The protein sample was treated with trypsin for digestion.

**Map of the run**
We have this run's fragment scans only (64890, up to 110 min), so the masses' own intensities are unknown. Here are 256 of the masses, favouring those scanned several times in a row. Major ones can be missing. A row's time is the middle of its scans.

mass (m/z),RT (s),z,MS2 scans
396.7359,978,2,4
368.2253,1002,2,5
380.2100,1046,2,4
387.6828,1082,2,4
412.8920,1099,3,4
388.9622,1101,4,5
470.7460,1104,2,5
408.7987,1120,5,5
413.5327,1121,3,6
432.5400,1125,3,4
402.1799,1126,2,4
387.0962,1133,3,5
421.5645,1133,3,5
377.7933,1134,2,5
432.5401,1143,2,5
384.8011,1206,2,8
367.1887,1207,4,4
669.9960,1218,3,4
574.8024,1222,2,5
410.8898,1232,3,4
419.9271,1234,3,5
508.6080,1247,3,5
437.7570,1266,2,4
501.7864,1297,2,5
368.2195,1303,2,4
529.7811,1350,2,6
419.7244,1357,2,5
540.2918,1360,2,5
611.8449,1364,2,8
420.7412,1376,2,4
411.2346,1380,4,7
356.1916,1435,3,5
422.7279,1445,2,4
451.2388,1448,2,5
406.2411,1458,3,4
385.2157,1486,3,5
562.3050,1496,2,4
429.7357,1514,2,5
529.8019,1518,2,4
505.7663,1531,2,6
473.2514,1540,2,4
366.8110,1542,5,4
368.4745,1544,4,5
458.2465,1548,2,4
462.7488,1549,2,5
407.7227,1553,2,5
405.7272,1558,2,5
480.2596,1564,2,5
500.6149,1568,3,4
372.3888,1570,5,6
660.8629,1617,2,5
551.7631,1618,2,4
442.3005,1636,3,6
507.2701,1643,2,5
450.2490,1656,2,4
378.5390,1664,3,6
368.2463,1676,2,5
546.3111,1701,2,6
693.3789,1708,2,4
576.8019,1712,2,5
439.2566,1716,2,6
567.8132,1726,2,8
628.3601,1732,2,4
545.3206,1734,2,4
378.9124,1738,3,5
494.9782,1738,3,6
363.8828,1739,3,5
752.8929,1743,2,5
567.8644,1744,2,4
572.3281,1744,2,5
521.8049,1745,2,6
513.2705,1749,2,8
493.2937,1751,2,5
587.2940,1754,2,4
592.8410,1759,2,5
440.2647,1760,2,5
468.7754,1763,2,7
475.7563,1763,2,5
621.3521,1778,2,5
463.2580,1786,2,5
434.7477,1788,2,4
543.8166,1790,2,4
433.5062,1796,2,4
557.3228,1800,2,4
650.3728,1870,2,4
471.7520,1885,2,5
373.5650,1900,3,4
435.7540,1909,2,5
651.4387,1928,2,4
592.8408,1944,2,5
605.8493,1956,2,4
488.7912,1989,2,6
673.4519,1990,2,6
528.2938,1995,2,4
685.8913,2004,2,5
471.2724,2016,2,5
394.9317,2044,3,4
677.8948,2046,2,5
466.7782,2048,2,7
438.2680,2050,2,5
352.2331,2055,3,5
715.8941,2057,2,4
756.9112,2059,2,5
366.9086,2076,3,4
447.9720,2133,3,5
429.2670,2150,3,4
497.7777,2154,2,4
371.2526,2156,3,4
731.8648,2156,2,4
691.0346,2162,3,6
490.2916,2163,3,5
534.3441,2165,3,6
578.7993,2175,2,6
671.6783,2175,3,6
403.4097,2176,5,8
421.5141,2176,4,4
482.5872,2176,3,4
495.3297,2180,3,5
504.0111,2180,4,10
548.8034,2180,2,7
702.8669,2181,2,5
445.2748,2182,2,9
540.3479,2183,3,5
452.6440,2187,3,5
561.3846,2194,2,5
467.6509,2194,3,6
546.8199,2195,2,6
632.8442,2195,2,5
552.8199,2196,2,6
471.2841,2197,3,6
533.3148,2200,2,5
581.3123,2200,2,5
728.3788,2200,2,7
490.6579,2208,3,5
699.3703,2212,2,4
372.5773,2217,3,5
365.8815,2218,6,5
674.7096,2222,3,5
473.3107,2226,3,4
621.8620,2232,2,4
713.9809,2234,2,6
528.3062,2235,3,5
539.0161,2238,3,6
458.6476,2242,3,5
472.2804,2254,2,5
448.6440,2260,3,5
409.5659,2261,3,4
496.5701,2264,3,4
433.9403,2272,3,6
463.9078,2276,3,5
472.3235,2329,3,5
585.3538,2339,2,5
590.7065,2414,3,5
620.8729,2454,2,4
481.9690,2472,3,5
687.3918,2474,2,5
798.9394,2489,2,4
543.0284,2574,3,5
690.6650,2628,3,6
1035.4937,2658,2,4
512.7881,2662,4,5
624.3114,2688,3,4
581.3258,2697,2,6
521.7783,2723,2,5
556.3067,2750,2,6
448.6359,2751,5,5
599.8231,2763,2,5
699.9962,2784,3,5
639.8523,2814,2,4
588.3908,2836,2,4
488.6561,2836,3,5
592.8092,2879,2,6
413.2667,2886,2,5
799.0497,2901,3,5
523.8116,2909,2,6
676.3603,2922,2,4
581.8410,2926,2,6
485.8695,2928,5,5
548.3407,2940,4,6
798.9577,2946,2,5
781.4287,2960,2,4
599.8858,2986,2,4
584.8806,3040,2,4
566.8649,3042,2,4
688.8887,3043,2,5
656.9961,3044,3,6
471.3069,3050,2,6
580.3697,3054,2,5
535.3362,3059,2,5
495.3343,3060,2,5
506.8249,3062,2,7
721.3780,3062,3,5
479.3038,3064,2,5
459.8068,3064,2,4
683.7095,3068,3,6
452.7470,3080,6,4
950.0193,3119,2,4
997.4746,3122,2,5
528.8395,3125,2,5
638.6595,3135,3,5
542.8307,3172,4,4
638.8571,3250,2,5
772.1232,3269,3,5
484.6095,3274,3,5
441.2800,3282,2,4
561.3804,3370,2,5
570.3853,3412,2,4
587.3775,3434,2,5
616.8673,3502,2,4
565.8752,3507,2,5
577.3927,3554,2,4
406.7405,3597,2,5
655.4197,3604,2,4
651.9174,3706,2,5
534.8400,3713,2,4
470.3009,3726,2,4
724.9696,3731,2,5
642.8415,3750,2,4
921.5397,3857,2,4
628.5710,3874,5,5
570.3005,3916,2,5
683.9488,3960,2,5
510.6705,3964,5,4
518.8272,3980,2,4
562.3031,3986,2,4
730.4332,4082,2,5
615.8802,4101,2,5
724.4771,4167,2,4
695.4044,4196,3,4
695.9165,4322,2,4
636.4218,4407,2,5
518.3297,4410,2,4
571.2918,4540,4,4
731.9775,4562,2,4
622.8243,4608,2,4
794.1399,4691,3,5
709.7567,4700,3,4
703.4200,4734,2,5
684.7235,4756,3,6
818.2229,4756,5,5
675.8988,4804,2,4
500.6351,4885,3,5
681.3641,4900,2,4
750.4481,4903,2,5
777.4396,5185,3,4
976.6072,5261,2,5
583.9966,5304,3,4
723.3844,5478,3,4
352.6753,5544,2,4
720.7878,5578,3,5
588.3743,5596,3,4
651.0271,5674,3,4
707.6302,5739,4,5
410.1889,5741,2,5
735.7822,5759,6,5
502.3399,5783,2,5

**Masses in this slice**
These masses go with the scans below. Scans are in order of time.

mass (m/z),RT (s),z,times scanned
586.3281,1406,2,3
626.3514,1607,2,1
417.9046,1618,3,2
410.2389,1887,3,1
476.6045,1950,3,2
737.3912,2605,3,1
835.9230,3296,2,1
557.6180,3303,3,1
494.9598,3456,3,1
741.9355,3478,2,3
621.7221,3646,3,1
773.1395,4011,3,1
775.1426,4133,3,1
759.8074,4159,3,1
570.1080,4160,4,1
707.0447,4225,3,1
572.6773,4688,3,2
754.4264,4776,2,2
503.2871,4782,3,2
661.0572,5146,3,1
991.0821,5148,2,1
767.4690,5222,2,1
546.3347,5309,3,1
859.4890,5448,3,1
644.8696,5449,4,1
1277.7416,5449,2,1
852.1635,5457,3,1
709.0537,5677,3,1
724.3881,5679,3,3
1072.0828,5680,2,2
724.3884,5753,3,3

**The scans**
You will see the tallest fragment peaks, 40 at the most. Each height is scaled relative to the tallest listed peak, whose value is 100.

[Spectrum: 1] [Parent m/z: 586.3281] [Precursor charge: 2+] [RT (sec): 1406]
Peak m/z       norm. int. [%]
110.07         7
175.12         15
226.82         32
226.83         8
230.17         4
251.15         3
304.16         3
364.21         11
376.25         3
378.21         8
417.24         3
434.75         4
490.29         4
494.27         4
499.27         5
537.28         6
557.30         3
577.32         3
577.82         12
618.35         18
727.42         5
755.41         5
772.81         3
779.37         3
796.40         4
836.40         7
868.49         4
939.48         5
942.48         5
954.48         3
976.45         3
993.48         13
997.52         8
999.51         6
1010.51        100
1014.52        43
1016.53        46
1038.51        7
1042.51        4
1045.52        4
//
Peak identities:
- y1 +R, 175.12
- y2 +E, 304.16
- y3 +L, 417.24
- y6 +NQH, 796.40
- b1 +[+304.2071]-A, 376.25
- b2 +N, 490.29
- b3 +Q, 618.35
- b4 +H, 755.41
- b4(2+), 378.21
- b5 +L, 868.49
- b5(2+), 434.75
- b6(2+) +E, 499.27
- y4-NH3, 537.28
- y6-NH3, 779.37
- a4, 727.42
- precursor-H2O(2+), 577.32
- precursor-NH3(2+), 577.82
- Imm-H, 110.07
Putative IDs: {"[+304.2071]-ANQHLER": "near certain, 99%"}

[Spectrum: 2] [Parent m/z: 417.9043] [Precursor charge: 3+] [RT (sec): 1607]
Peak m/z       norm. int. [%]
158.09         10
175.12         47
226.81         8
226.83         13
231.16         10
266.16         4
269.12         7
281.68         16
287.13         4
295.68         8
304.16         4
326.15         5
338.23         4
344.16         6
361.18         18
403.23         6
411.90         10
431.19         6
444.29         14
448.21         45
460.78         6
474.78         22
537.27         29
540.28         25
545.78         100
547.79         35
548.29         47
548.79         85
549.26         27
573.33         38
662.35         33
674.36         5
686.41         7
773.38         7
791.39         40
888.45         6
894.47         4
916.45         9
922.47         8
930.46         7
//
Peak identities:
- y1 +R, 175.12
- y2 +E, 304.16
- y3 +G, 361.18
- y4 +S, 448.21
- y5 +T, 549.26
- y6 +L, 662.35
- y7 +E, 791.39
- b1(2+) +[+304.2071]-R, 231.16
- b2(2+) +E, 295.68
- b6(2+), 474.78
- y1-NH3, 158.09
- y2-NH3, 287.13
- y3-NH3, 344.16
- y4-NH3, 431.19
- y7-H2O, 773.38
- b2-NH3, 573.33
- b3-NH3, 686.41
- precursor-H2O(3+), 411.90
Putative IDs: {"[+304.2071]-RELTSGER": "near certain, 99%"}

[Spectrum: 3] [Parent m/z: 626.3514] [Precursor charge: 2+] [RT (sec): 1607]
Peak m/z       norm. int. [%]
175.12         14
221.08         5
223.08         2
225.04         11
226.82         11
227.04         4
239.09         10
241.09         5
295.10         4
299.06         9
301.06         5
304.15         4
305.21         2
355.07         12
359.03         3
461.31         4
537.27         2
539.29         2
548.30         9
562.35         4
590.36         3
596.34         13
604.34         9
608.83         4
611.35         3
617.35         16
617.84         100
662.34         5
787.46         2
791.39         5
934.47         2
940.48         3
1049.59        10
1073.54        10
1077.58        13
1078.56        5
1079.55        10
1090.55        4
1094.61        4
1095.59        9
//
The same neutral mass as scan 2, in a different charge state and at about the same time. The peaks in common include that scan's y1, y6 and y7.
Peak identities:
- y1 +R, 175.12
- y6, 662.34
- y7 +E, 791.39
- b1 +[+304.2071]-R, 461.31
- b2 +E, 590.36
- b7, 1077.58
- b7(2+), 539.29
- b4-NH3, 787.46
- a7, 1049.59
- precursor-H2O(2+), 617.35
- precursor-NH3(2+), 617.84
- tag ion, 305.21
Putative IDs: {"[+304.2071]-RELTSGER": "very likely, 90%"}

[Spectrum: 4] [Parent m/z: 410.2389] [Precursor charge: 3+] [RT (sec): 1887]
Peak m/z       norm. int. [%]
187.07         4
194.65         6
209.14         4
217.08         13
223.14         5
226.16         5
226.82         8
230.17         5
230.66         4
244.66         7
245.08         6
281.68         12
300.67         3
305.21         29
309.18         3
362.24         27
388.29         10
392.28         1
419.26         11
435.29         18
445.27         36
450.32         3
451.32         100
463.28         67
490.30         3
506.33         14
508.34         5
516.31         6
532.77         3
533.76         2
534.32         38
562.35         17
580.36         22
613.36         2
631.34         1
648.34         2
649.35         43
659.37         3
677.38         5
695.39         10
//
Peak identities: no assignments
Putative IDs: no reliable match

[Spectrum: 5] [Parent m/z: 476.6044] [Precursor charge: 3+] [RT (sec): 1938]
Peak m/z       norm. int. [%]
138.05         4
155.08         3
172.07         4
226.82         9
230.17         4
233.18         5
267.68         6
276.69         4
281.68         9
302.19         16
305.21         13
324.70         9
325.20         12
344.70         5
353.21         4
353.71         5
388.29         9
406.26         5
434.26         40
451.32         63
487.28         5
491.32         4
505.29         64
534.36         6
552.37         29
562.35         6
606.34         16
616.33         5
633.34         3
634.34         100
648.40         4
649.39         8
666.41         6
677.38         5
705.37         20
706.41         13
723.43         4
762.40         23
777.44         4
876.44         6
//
Peak identities:
- y1 +K[+304.2071], 451.32
- y2 +T, 552.37
- y2(2+), 276.69
- y3 +N, 666.41
- y4 +G, 723.43
- b1 +[+304.2071]-E, 434.26
- b2 +A, 505.29
- b3 +E, 634.34
- b4 +A, 705.37
- b5 +G, 762.40
- b6 +N, 876.44
- y2-H2O, 534.36
- y2-H2O(2+), 267.68
- y3-H2O, 648.40
- y3-NH3, 649.39
- y3-H2O(2+), 324.70
- y3-NH3(2+), 325.20
- y4-NH3, 706.41
- y4-H2O(2+), 353.21
- y4-NH3(2+), 353.71
- y5-NH3, 777.44
- b2-H2O, 487.28
- b3-H2O, 616.33
- a1, 406.26
- a3, 606.34
- a4, 677.38
- internal GN, 172.07
- tag ion, 305.21
Putative IDs: {"[+304.2071]-EAEAGNTK[+304.2071]": "near certain, 99%"}

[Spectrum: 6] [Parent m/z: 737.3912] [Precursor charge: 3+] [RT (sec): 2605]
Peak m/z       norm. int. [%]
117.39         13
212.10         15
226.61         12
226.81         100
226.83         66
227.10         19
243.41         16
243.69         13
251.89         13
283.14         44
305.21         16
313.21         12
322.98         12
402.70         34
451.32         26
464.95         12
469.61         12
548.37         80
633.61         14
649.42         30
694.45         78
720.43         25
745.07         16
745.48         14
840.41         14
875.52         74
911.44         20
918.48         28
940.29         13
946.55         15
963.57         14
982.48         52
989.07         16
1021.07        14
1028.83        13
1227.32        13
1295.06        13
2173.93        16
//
Peak identities:
- y1 +K[+304.2071], 451.32
- y2 +P, 548.37
- y3 +T, 649.42
- y5 +PE, 875.52
- y6 +A, 946.55
- b5, 840.41
- b6 +A, 911.44
- b7 +A, 982.48
- b7-CH4SO, 918.48
- internal APN, 283.14
- tag ion, 305.21
Putative IDs: {"[+304.2071]-GEM[+15.9949]TTAAPNAAPETPK[+304.2071]": "near certain, 99%"}

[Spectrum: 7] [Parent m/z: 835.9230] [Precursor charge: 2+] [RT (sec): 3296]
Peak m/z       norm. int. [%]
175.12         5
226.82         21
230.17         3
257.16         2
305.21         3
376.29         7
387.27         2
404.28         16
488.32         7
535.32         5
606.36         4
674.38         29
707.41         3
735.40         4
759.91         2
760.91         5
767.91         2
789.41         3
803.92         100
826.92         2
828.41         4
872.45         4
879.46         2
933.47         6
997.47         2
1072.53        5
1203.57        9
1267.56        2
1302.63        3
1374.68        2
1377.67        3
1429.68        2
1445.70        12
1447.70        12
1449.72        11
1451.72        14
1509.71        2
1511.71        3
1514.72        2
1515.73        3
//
Peak identities:
- y1 +R, 175.12
- y3 +IV, 387.27
- y4 +T, 488.32
- y6 +GE, 674.38
- y7 +D, 789.41
- y11, 1267.56
- b1 +[+304.2071]-V, 404.28
- b2 +M, 535.32
- b3 +A, 606.36
- b4 +E, 735.40
- b6 +M[+15.9949]D, 997.47
- y2-NH3, 257.16
- y8-CH4SO, 872.45
- y10-CH4SO, 1072.53
- y11-CH4SO, 1203.57
- b6-CH4SO, 933.47
- a1, 376.29
- a4, 707.41
- precursor-CH4SO(2+), 803.92
- precursor-H2O(2+), 826.92
- tag ion, 305.21
Putative IDs: {"[+304.2071]-VMAEM[+15.9949]DGETIVR": "near certain, 99%"}

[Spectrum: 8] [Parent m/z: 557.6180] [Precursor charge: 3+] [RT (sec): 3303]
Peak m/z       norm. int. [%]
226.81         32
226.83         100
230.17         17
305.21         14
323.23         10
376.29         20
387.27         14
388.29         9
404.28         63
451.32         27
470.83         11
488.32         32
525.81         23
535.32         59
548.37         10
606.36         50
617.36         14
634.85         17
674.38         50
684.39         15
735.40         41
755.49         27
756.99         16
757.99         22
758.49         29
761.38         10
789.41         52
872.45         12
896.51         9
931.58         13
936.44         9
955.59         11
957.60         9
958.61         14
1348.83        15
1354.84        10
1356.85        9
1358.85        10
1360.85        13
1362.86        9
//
Same neutral mass as scan 7, at another charge and at about the same time. Shared peaks include that scan's b1, b2, b3, b4, y3, y4, y6 and y7.
Peak identities:
- y3 +IVR, 387.27
- y4 +T, 488.32
- y5 +E, 617.36
- y6 +G, 674.38
- y7 +D, 789.41
- y8 +M[+15.9949], 936.44
- b1 +[+304.2071]-V, 404.28
- b2 +M, 535.32
- b3 +A, 606.36
- b4 +E, 735.40
- y8-CH4SO, 872.45
- a1, 376.29
- tag ion, 305.21
Putative IDs: {"[+304.2071]-VMAEM[+15.9949]DGETIVR": "near certain, 99%"}

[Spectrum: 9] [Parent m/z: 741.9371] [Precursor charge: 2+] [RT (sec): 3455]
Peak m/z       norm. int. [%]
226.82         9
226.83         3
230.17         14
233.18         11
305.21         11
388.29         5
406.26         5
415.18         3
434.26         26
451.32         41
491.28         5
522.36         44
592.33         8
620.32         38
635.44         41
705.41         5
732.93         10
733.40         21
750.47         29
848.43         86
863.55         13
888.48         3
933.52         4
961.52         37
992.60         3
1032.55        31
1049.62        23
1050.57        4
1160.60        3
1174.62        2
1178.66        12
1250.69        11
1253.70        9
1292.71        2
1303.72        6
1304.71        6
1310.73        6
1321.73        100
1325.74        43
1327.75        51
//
Peak identities:
- y1 +K[+304.2071], 451.32
- y2 +A, 522.36
- y3 +I, 635.44
- y4 +D, 750.47
- y5 +I, 863.55
- y6 +E, 992.60
- y7 +G, 1049.62
- b1 +[+304.2071]-E, 434.26
- b2 +G, 491.28
- b3 +E, 620.32
- b4 +I, 733.40
- b5 +D, 848.43
- b6 +I, 961.52
- b7 +A, 1032.55
- a1, 406.26
- a3, 592.33
- a4, 705.41
- a6, 933.52
- precursor-H2O(2+), 732.93
- internal GEID, 415.18
- tag ion, 305.21
Putative IDs: {"[+304.2071]-EGEIDIAK[+304.2071]": "near certain, 99%"}

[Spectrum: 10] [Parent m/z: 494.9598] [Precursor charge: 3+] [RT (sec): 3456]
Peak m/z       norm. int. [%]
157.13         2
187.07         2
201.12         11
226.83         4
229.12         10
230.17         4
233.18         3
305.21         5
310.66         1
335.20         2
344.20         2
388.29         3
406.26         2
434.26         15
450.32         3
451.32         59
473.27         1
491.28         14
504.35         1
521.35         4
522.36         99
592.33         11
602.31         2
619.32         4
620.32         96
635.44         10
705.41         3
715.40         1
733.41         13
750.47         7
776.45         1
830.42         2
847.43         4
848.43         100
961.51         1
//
The same neutral mass as scan 9, in a different charge state and at about the same time. Shared peaks include that scan's b3, b4, b5, b6, y1, y2, y3 and y4.
Peak identities:
- y1 +K[+304.2071], 451.32
- y2 +A, 522.36
- y3 +I, 635.44
- y4 +D, 750.47
- b1 +[+304.2071]-E, 434.26
- b2 +G, 491.28
- b3 +E, 620.32
- b4 +I, 733.41
- b5 +D, 848.43
- b6 +I, 961.51
- y2-H2O, 504.35
- b2-H2O, 473.27
- b3-H2O, 602.31
- b4-H2O, 715.40
- b5-H2O, 830.42
- a1, 406.26
- a3, 592.33
- a4, 705.41
- internal GE, 187.07
- internal ID-CO, 201.12
- internal ID, 229.12
- tag ion, 305.21
Putative IDs: {"[+304.2071]-EGEIDIAK[+304.2071]": "near certain, 99%"}

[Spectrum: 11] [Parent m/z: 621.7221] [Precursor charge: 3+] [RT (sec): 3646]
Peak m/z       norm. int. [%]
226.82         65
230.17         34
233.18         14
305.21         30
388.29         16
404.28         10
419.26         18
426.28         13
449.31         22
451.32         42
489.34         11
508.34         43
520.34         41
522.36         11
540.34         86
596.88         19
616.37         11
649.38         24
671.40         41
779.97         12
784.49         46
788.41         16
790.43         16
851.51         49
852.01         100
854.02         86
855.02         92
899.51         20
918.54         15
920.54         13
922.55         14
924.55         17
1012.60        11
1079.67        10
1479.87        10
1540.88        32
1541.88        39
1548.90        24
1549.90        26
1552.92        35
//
Peak identities:
- y1 +K[+304.2071], 451.32
- y2 +G, 508.34
- y3 +Y, 671.40
- y4 +L, 784.49
- y5 +D, 899.51
- y6 +L, 1012.60
- b1 +[+304.2071]-N, 419.26
- b2(2+) +K[+304.2071], 426.28
- b4 +LD, 1079.67
- b4(2+), 540.34
- b5(2+) +L, 596.88
- tag ion, 305.21
Putative IDs: {"[+304.2071]-NK[+304.2071]LDLYGK[+304.2071]": "toss-up, 50%", "[+304.2071]-NK[+304.2071]LDIYGK[+304.2071]": "toss-up, 50%"}

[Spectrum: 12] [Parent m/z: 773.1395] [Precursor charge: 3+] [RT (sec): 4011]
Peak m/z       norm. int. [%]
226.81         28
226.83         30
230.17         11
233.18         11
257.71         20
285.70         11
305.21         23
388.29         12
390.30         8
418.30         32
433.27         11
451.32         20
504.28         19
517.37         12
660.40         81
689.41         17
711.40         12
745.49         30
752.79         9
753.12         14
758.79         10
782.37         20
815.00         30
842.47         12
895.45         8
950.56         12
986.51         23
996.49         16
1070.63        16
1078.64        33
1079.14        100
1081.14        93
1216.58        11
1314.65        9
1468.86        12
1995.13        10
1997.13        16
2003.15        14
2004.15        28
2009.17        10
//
Peak identities: no assignments
Putative IDs: unidentified

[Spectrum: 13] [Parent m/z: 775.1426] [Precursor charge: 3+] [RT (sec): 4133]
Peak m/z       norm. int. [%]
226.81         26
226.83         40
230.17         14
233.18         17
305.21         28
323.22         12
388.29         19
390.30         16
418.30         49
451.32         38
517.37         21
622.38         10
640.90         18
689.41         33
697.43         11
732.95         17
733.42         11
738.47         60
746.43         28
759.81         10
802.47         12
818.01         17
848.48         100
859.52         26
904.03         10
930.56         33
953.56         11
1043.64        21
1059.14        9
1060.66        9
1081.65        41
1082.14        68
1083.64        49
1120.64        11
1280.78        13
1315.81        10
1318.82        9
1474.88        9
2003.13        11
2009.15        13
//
Peak identities:
- y1 +K[+304.2071], 451.32
- y3 +GN, 622.38
- y5 +PT[+27.9949], 848.48
- y6 +K[+304.2071], 1280.78
- y6(2+), 640.90
- y7(2+) +I, 697.43
- y8(2+) +A, 732.95
- y10(2+) +GI, 818.01
- y12(2+) +GD, 904.03
- y13(2+) +V, 953.56
- b1 +[+304.2071]-I, 418.30
- b2 +V, 517.37
- b4 +GD, 689.41
- b5 +G, 746.43
- b6 +I, 859.52
- b7 +A, 930.56
- b8 +I, 1043.64
- b9(2+) +K[+304.2071], 738.47
- y4-H2O, 733.42
- a1, 390.30
- tag ion, 305.21
Putative IDs: {"[+304.2071]-IVGDGIAIK[+304.2071]PT[+27.9949]GNK[+304.2071]": "very likely, 90%"}

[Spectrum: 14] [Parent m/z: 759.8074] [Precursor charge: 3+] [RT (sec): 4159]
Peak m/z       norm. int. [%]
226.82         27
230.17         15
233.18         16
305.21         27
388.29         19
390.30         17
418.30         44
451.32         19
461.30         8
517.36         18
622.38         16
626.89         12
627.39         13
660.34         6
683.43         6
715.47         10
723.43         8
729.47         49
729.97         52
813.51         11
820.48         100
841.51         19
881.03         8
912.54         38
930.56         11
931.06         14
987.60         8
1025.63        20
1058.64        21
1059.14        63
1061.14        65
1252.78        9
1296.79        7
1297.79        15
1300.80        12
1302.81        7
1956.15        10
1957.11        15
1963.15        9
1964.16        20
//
Relative to scan 13, the neutral mass is about 46.01 Da lighter. The peaks in common include scan 13's b1, b2, y1 and y3. Shifted by that mass, divided by the ion's charge: that scan's y12(2+) to 881.03, y13(2+) to 930.56.
Peak identities:
- y1 +K[+304.2071], 451.32
- y3 +GN, 622.38
- y4 +T, 723.43
- y5 +P, 820.48
- y6 +K[+304.2071], 1252.78
- y6(2+), 626.89
- y7(2+) +I, 683.43
- y12(2+), 881.03
- y13(2+) +V, 930.56
- b1 +[+304.2071]-I, 418.30
- b2 +V, 517.36
- b6, 841.51
- b7 +A, 912.54
- b8 +I, 1025.63
- b9(2+) +K[+304.2071], 729.47
- a1, 390.30
- a6, 813.51
- tag ion, 305.21
- y6(2+) isotope, 627.39
- b9(2+) isotope, 729.97
- y13(2+) isotope, 931.06
Putative IDs: {"[+304.2071]-IVGD[-18.0106]GIAIK[+304.2071]PTGNK[+304.2071]": "very likely, 85%"}

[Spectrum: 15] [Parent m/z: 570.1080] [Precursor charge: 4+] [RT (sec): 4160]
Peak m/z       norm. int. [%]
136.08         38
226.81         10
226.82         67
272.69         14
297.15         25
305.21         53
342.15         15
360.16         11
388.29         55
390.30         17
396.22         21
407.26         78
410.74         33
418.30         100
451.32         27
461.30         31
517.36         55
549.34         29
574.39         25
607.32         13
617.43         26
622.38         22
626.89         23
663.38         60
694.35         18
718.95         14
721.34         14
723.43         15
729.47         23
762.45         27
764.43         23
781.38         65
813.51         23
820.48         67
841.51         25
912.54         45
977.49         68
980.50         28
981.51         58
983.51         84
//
Same neutral mass as scan 14, at another charge and at about the same time. Recurring here: that scan's b6, b7, b9(2+), y1, y3, y4, y5 and y6(2+).
Peak identities:
- y1 +K[+304.2071], 451.32
- y3 +GN, 622.38
- y4 +T, 723.43
- y5 +P, 820.48
- y5(2+), 410.74
- y6(2+) +K[+304.2071], 626.89
- y8(2+) +AI, 718.95
- b1 +[+304.2071]-I, 418.30
- b2 +V, 517.36
- b3 +G, 574.39
- b6 +D[-18.0106]GI, 841.51
- b7 +A, 912.54
- b9(2+) +IK[+304.2071], 729.47
- a1, 390.30
- a6, 813.51
- internal AIK[+304.2071], 617.43
- tag ion, 305.21
Putative IDs: {"[+304.2071]-IVGD[-18.0106]GIAIK[+304.2071]PTGNK[+304.2071]": "very likely, 85%"}

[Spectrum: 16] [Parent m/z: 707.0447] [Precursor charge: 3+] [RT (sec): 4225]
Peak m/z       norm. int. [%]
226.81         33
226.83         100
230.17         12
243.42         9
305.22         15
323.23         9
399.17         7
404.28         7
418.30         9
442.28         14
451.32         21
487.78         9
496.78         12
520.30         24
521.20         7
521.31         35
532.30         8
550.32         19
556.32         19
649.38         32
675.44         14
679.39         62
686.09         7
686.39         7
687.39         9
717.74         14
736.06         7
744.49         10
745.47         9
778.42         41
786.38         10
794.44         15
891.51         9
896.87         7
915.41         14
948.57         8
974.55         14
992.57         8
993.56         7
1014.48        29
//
Peak identities:
- y4, 442.28
- y5 +N, 556.32
- y7 +DD, 786.38
- y8 +E, 915.41
- y9 +V, 1014.48
- b3 +[+304.2071]-GST, 550.32
- b4 +V, 649.38
- b5 +E, 778.42
- b6 +L, 891.51
- b7 +T, 992.57
- b3-H2O, 532.30
- b7-H2O, 974.55
- tag ion, 305.22
Putative IDs: {"[+304.2071]-GSTVELTIVEDDNPAVR": "near certain, 99%"}

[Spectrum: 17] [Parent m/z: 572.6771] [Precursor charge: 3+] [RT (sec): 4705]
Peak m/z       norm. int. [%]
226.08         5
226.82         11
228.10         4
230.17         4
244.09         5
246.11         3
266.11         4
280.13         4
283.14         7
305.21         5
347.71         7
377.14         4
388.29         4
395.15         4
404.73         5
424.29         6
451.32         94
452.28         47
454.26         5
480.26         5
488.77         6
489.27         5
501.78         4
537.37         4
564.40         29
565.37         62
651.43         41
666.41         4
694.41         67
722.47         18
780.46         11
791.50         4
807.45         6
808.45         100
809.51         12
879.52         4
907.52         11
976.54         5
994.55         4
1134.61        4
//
Peak identities:
- y1 +K[+304.2071], 451.32
- y2 +L, 564.40
- y3 +S, 651.43
- y4 +A, 722.47
- y5 +S, 809.51
- b1 +[+304.2071]-F, 452.28
- b2 +I, 565.37
- b3 +E, 694.41
- b4 +N, 808.45
- b5 +V, 907.52
- b6 +S, 994.55
- b6-H2O, 976.54
- b8-H2O, 1134.61
- a1, 424.29
- a2, 537.37
- a3, 666.41
- a4, 780.46
- a5, 879.52
- internal EN-H2O, 226.08
- internal SAS-H2O, 228.10
- internal EN, 244.09
- internal SAS, 246.11
- tag ion, 305.21
Putative IDs: {"[+304.2071]-FIENVSASLK[+304.2071]": "near certain, 99%"}

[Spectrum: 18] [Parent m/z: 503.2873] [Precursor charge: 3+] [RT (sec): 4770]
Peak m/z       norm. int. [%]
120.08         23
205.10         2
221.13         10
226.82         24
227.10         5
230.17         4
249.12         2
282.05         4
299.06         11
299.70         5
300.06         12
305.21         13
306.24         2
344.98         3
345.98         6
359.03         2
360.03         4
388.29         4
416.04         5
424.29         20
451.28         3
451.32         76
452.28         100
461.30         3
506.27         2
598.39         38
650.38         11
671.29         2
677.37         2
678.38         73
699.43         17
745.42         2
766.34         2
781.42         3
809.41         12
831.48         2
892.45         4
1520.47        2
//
Peak identities:
- y1 +K[+304.2071], 451.32
- y2 +F, 598.39
- y2(2+), 299.70
- y3 +T, 699.43
- b1 +[+304.2071]-F, 452.28
- b3 +PE, 678.38
- b4 +M, 809.41
- b5-H2O, 892.45
- a1, 424.29
- a3, 650.38
- a4, 781.42
- internal TF-CO, 221.13
- internal PE, 227.10
- internal TF, 249.12
- Imm-F, 120.08
- tag ion, 305.21
Putative IDs: {"[+304.2071]-FPEMTFK[+304.2071]": "very likely, 95%"}

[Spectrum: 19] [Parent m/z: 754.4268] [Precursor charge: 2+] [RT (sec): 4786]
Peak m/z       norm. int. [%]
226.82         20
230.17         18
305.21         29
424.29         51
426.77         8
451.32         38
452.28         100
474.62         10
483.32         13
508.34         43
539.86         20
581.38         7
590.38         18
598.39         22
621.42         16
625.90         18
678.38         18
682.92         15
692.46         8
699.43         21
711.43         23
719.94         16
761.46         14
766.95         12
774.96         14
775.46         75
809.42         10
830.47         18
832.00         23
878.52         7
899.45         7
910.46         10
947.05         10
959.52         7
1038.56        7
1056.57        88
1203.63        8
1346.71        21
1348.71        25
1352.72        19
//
Same neutral mass as scan 18, at another charge and at about the same time. Shared peaks include that scan's b1, b3, b4, y1, y2 and y3.
Peak identities:
- y1 +K[+304.2071], 451.32
- y2 +F, 598.39
- y3 +T, 699.43
- y4 +M, 830.47
- y5 +E, 959.52
- y6 +P, 1056.57
- b1 +[+304.2071]-F, 452.28
- b3 +PE, 678.38
- b4 +M, 809.42
- b5 +T, 910.46
- y6-H2O, 1038.56
- a1, 424.29
- tag ion, 305.21
Putative IDs: {"[+304.2071]-FPEMTFK[+304.2071]": "near certain, 99%"}

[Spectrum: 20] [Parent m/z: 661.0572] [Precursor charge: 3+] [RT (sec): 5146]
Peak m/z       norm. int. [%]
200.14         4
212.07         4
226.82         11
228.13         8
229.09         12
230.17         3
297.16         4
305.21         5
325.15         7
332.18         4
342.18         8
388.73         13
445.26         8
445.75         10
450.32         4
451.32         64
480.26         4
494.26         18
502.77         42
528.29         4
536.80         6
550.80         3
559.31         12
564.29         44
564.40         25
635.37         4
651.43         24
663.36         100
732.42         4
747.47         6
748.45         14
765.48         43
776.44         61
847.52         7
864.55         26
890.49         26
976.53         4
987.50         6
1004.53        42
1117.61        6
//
Peak identities:
- y1 +K[+304.2071], 451.32
- y2 +I, 564.40
- y3 +S, 651.43
- y4 +N, 765.48
- y5 +V, 864.55
- b3 +[+304.2071]-SGD, 564.29
- b4 +V, 663.36
- b5 +L, 776.44
- b6 +N, 890.49
- b7 +N, 1004.53
- b8 +I, 1117.61
- y4-H2O, 747.47
- y4-NH3, 748.45
- y5-NH3, 847.52
- b7-NH3, 987.50
- a4, 635.37
- a7, 976.53
- internal LN-CO, 200.14
- internal LN, 228.13
- internal NN, 229.09
- internal LNN, 342.18
- tag ion, 305.21
Putative IDs: {"[+304.2071]-SGDVLNNIVNSIK[+304.2071]": "near certain, 99%"}

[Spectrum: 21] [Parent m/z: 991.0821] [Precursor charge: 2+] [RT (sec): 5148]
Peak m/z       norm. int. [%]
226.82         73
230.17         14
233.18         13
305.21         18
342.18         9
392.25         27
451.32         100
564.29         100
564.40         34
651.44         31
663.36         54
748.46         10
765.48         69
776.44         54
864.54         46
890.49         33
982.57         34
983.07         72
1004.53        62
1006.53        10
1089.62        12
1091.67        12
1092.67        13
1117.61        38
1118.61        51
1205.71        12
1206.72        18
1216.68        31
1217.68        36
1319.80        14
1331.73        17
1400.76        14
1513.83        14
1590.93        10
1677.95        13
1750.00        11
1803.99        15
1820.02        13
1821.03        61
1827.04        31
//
The same neutral mass as scan 20, at another charge and at about the same time. Shared peaks include scan 20's b6, b7, b8, y1, y2, y3, y4 and y5.
Peak identities:
- y1 +K[+304.2071], 451.32
- y2 +I, 564.40
- y3 +S, 651.44
- y4 +N, 765.48
- y5 +V, 864.54
- y7 +NI, 1091.67
- y8 +N, 1205.71
- b1 +[+304.2071]-S, 392.25
- b3 +GD, 564.29
- b4 +V, 663.36
- b5 +L, 776.44
- b6 +N, 890.49
- b7 +N, 1004.53
- b8 +I, 1117.61
- b9 +V, 1216.68
- y4-NH3, 748.46
- a8, 1089.62
- precursor-NH3(2+), 982.57
- internal LNN, 342.18
- tag ion, 305.21
- precursor-NH3(2+) isotope, 983.07
- y7 isotope, 1092.67
- b8 isotope, 1118.61
- y8 isotope, 1206.72
- b9 isotope, 1217.68
Putative IDs: {"[+304.2071]-SGDVLNNIVNSIK[+304.2071]": "near certain, 99%"}

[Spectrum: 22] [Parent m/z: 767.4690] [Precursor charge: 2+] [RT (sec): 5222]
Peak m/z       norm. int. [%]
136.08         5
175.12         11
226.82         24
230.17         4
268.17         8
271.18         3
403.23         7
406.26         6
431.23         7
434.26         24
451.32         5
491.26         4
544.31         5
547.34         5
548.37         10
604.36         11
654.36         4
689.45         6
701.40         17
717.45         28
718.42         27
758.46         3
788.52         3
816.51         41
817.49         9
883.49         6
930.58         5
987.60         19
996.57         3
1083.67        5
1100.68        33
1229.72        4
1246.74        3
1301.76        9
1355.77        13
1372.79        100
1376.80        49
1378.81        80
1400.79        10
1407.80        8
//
Peak identities:
- y1 +R, 175.12
- y6, 718.42
- y7 +V, 817.49
- y8 +L, 930.58
- y9 +G, 987.60
- y10 +L, 1100.68
- b1 +[+304.2071]-E, 434.26
- b2 +L, 547.34
- b3 +G, 604.36
- b4 +L, 717.45
- b5 +V, 816.51
- b8 +PLG, 1083.67
- b9 +Y, 1246.74
- y2-NH3, 271.18
- y4-NH3, 491.26
- y6-NH3, 701.40
- a1, 406.26
- a4, 689.45
- a5, 788.52
- precursor-H2O(2+), 758.46
- internal PLG, 268.17
- internal PLGY, 431.23
- internal PLGYL, 544.31
- Imm-Y, 136.08
Putative IDs: {"[+304.2071]-ELGLVPLGYLR": "near certain, 99%"}

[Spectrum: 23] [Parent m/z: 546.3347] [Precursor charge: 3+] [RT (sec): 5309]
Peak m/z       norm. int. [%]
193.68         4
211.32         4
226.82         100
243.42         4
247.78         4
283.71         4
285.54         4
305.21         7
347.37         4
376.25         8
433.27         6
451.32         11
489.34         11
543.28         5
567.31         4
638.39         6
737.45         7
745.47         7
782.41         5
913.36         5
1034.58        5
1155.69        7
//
Peak identities: no assignments
Putative IDs: unassigned

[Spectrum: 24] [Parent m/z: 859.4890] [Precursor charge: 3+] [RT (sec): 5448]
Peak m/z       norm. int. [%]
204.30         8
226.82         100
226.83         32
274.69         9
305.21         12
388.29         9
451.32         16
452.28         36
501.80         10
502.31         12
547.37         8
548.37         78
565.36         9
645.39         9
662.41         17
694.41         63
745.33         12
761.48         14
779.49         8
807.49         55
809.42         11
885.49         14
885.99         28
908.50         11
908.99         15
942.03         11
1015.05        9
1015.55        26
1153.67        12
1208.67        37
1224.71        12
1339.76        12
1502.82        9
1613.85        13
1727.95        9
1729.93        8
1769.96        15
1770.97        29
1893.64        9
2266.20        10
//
Peak identities: no assignments
Putative IDs: unknown

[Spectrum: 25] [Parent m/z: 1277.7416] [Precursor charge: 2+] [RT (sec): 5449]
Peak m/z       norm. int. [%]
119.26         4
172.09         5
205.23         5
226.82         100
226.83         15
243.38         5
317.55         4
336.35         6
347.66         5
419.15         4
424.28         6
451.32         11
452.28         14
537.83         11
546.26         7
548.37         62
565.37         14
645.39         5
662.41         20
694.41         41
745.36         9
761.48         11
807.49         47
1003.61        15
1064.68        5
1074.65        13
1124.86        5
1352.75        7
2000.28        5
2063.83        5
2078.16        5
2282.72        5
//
Peak identities:
- y1 +K[+304.2071], 451.32
- y2 +P, 548.37
- y3 +N, 662.41
- y4 +V, 761.48
- b1 +[+304.2071]-F, 452.28
- b2 +L, 565.37
- b3 +E, 694.41
- b4 +L, 807.49
- b6 +PV, 1003.61
- b7 +A, 1074.65
- b9 +YD, 1352.75
- y3-NH3, 645.39
- a1, 424.28
- internal PVAYD, 546.26
Putative IDs: {"[+304.2071]-FLELPVAYDATAVVVNPK[+304.2071]": "near certain, 99%"}

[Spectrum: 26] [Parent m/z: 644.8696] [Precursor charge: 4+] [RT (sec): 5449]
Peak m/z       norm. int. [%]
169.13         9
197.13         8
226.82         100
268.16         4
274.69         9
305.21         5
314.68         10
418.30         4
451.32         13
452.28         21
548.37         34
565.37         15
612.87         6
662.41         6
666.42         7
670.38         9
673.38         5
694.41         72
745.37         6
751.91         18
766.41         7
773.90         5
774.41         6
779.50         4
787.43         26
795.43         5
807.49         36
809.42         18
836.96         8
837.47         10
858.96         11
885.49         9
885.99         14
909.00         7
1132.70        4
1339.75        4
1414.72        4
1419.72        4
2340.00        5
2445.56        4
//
Relative to scan 25, this peptide measures about 21.98 Da heavier. Recurring here: scan 25's b1, b2, b3, b4, y1, y2 and y3.
Peak identities:
- y1 +K[+304.2071], 451.32
- y2 +P, 548.37
- y2(2+), 274.69
- y3 +N, 662.41
- y10, 1339.75
- y10(2+), 670.38
- y11(2+) +Y, 751.91
- y12(2+) +A, 787.43
- y13(2+) +V, 836.96
- y14(2+) +P, 885.49
- b1 +[+304.2071]-F, 452.28
- b2 +L, 565.37
- b3 +E, 694.41
- b4 +L, 807.49
- a3, 666.42
- a4, 779.50
- internal PV-CO, 169.13
- internal PV, 197.13
- internal PVA, 268.16
- tag ion, 305.21
- y13(2+) isotope, 837.47
- y14(2+) isotope, 885.99
Putative IDs: {"[+304.2071]-FLELPVAYDATAVVVNPK[+304.2071] and a sodium ion in place of a proton (+21.982 Da), position not fixed by the fragments": "very likely, 90%"}

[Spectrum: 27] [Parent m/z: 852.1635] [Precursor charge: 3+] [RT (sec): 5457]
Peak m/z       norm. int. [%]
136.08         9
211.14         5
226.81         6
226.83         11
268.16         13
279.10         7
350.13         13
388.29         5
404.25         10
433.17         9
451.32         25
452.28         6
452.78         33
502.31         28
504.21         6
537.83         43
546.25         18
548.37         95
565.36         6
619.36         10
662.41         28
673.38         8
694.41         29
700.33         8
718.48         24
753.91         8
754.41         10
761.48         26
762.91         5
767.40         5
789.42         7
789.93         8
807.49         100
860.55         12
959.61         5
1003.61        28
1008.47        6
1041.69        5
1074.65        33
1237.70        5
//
The same neutral mass as scan 25, in a different charge state and at about the same time. Shared peaks include scan 25's b3, b4, b6, b7, y1, y2, y3 and y4.
Peak identities:
- y1 +K[+304.2071], 451.32
- y2 +P, 548.37
- y3 +N, 662.41
- y4 +V, 761.48
- y5 +V, 860.55
- y6 +V, 959.61
- b1 +[+304.2071]-F, 452.28
- b2 +L, 565.36
- b3 +E, 694.41
- b4 +L, 807.49
- b6 +PV, 1003.61
- b7 +A, 1074.65
- b8 +Y, 1237.70
- internal LP, 211.14
- internal PVA, 268.16
- internal YD, 279.10
- internal AYD, 350.13
- internal PVAYD, 546.25
- Imm-Y, 136.08
Putative IDs: {"[+304.2071]-FLELPVAYDATAVVVNPK[+304.2071]": "near certain, 99%"}

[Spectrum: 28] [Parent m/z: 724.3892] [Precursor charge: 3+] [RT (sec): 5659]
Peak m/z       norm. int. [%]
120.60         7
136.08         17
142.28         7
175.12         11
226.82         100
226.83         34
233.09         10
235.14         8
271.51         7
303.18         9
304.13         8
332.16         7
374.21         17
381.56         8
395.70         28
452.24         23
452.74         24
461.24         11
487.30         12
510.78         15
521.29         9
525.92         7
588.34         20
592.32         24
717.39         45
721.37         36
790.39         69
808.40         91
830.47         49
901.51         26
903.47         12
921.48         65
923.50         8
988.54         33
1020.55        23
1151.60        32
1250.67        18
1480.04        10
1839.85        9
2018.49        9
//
Peak identities:
- y1 +R, 175.12
- y2 +Q, 303.18
- y3 +A, 374.21
- y4 +L, 487.30
- y5 +T, 588.34
- y6 +E, 717.39
- y7 +L, 830.47
- y8 +A, 901.51
- y9 +S, 988.54
- y10 +Y, 1151.60
- y11 +V, 1250.67
- b2 +[+304.2071]-S[+27.9949]T, 521.29
- b3 +A, 592.32
- b4 +E, 721.37
- b5 +S, 808.40
- b6 +I, 921.48
- b7 +V, 1020.55
- b5-H2O, 790.39
- b6-H2O, 903.47
- Imm-Y, 136.08
Putative IDs: {"[+304.2071]-S[+27.9949]TAESIVYSALETLAQR": "toss-up, 55%", "[+304.2071]-ST[+27.9949]AESIVYSALETLAQR": "long shot, 35%"}

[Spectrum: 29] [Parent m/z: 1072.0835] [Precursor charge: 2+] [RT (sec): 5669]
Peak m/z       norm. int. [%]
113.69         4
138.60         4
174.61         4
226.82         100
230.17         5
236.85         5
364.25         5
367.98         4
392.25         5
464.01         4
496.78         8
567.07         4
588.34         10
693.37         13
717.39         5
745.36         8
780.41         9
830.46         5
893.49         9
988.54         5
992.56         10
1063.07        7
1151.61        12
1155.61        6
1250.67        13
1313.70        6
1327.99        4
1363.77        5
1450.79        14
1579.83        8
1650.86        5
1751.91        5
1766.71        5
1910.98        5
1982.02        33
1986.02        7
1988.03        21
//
Peak identities:
- y5, 588.34
- y6 +E, 717.39
- y7 +L, 830.46
- y9 +SA, 988.54
- y10 +Y, 1151.61
- y11 +V, 1250.67
- y12 +I, 1363.77
- y13 +S, 1450.79
- y14 +E, 1579.83
- y15 +A, 1650.86
- y16 +T, 1751.91
- b1 +[+304.2071]-S, 392.25
- b4 +TAE, 693.37
- b5 +S, 780.41
- b6 +I, 893.49
- b7 +V, 992.56
- b8 +Y, 1155.61
- b10 +SA, 1313.70
- a1, 364.25
- precursor-H2O(2+), 1063.07
Putative IDs: {"[+304.2071]-STAESIVYSALETLAQR": "near certain, 99%"}

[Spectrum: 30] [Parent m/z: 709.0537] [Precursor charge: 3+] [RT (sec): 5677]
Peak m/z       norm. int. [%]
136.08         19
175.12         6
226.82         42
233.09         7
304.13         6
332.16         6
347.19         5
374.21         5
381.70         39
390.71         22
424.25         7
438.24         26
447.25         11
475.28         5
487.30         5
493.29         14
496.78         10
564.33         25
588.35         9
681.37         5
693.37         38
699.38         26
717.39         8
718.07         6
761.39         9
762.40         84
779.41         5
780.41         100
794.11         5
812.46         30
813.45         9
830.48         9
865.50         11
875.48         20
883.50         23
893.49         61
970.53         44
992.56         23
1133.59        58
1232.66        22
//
Peak identities: no assignments
Putative IDs: unassigned

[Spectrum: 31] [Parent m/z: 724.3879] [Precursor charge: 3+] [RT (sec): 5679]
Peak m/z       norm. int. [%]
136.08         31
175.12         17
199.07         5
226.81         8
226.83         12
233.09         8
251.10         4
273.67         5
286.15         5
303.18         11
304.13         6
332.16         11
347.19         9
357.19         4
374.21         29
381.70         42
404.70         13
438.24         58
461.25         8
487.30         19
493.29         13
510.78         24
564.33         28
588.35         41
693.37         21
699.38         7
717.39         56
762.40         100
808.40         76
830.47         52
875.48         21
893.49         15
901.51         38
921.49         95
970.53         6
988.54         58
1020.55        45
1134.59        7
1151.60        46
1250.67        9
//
Compared with scan 29, the neutral mass is about 27.99 Da heavier. Shared peaks include scan 29's b4, y5, y6, y7, y9, y10 and y11. Moved by the same mass: that scan's b5 to 808.40, b6 to 921.49, b7 to 1020.55.
Peak identities:
- y1 +R, 175.12
- y2 +Q, 303.18
- y3 +A, 374.21
- y4 +L, 487.30
- y5 +T, 588.35
- y6 +E, 717.39
- y7 +L, 830.47
- y8 +A, 901.51
- y9 +S, 988.54
- y10 +Y, 1151.60
- y11 +V, 1250.67
- b2 +[+304.2071]-ST, 493.29
- b3 +A, 564.33
- b4 +E, 693.37
- b5 +S[+27.9949], 808.40
- b6 +I, 921.49
- b7 +V, 1020.55
- y2-NH3, 286.15
- y3-NH3, 357.19
- y6-H2O, 699.38
- y9-H2O, 970.53
- a6, 893.49
- internal YS-H2O, 233.09
- internal YS, 251.10
- Imm-Y, 136.08
Putative IDs: {"[+304.2071]-STAES[+27.9949]IVYSALETLAQR": "very likely, 90%"}

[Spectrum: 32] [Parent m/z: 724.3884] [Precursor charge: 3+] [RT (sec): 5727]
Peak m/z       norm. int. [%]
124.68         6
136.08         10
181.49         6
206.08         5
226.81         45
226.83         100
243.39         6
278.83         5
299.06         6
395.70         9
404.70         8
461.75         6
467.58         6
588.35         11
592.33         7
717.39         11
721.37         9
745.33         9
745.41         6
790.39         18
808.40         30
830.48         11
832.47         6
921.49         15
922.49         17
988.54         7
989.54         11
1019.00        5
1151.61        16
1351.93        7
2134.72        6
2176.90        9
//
Same precursor as scan 31. A modification may sit on another residue here, which would move the fragments between the two sites. Recurring here: that scan's b5, b6, y5, y6, y7, y9 and y10.
Peak identities:
- y5, 588.35
- y6 +E, 717.39
- y7 +L, 830.48
- y9 +SA, 988.54
- y10 +Y, 1151.61
- b3 +[+304.2071]-S[+27.9949]TA, 592.33
- b4 +E, 721.37
- b5 +S, 808.40
- b6 +I, 921.49
- b5-H2O, 790.39
- Imm-Y, 136.08
Putative IDs: {"[+304.2071]-S[+27.9949]TAESIVYSALETLAQR": "toss-up, 55%", "[+304.2071]-ST[+27.9949]AESIVYSALETLAQR": "long shot, 35%"}

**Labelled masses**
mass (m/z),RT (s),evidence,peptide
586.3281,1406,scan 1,[+304.2071]-ANQHLER
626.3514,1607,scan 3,[+304.2071]-RELTSGER
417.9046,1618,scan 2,[+304.2071]-RELTSGER
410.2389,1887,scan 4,no label
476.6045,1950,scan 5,[+304.2071]-EAEAGNTK[+304.2071]
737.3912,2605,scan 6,[+304.2071]-GEM[+15.9949]TTAAPNAAPETPK[+304.2071]
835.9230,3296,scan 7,[+304.2071]-VMAEM[+15.9949]DGETIVR
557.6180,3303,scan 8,[+304.2071]-VMAEM[+15.9949]DGETIVR
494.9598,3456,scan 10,[+304.2071]-EGEIDIAK[+304.2071]
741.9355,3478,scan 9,[+304.2071]-EGEIDIAK[+304.2071]
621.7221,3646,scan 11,[+304.2071]-NK[+304.2071]LDLYGK[+304.2071] (I or L uncertain)
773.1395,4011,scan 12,no label
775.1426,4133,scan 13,[+304.2071]-IVGDGIAIK[+304.2071]PT[+27.9949]GNK[+304.2071]
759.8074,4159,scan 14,[+304.2071]-IVGD[-18.0106]GIAIK[+304.2071]PTGNK[+304.2071]
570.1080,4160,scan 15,[+304.2071]-IVGD[-18.0106]GIAIK[+304.2071]PTGNK[+304.2071]
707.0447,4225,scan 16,[+304.2071]-GSTVELTIVEDDNPAVR
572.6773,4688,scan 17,[+304.2071]-FIENVSASLK[+304.2071]
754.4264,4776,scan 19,[+304.2071]-FPEMTFK[+304.2071]
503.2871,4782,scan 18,[+304.2071]-FPEMTFK[+304.2071]
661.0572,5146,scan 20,[+304.2071]-SGDVLNNIVNSIK[+304.2071]
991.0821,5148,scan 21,[+304.2071]-SGDVLNNIVNSIK[+304.2071]
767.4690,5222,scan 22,[+304.2071]-ELGLVPLGYLR
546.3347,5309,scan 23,no label
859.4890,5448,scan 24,no label
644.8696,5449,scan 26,[+304.2071]-FLELPVAYDATAVVVNPK[+304.2071] with a sodium ion in place of a proton (+21.982 Da); the site is not settled
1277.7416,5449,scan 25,[+304.2071]-FLELPVAYDATAVVVNPK[+304.2071]
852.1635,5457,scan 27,[+304.2071]-FLELPVAYDATAVVVNPK[+304.2071]
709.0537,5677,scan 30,no label
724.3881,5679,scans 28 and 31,[+304.2071]-STAES[+27.9949]IVYSALETLAQR
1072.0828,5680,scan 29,[+304.2071]-STAESIVYSALETLAQR
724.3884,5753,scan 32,[+304.2071]-S[+27.9949]TAESIVYSALETLAQR (site uncertain)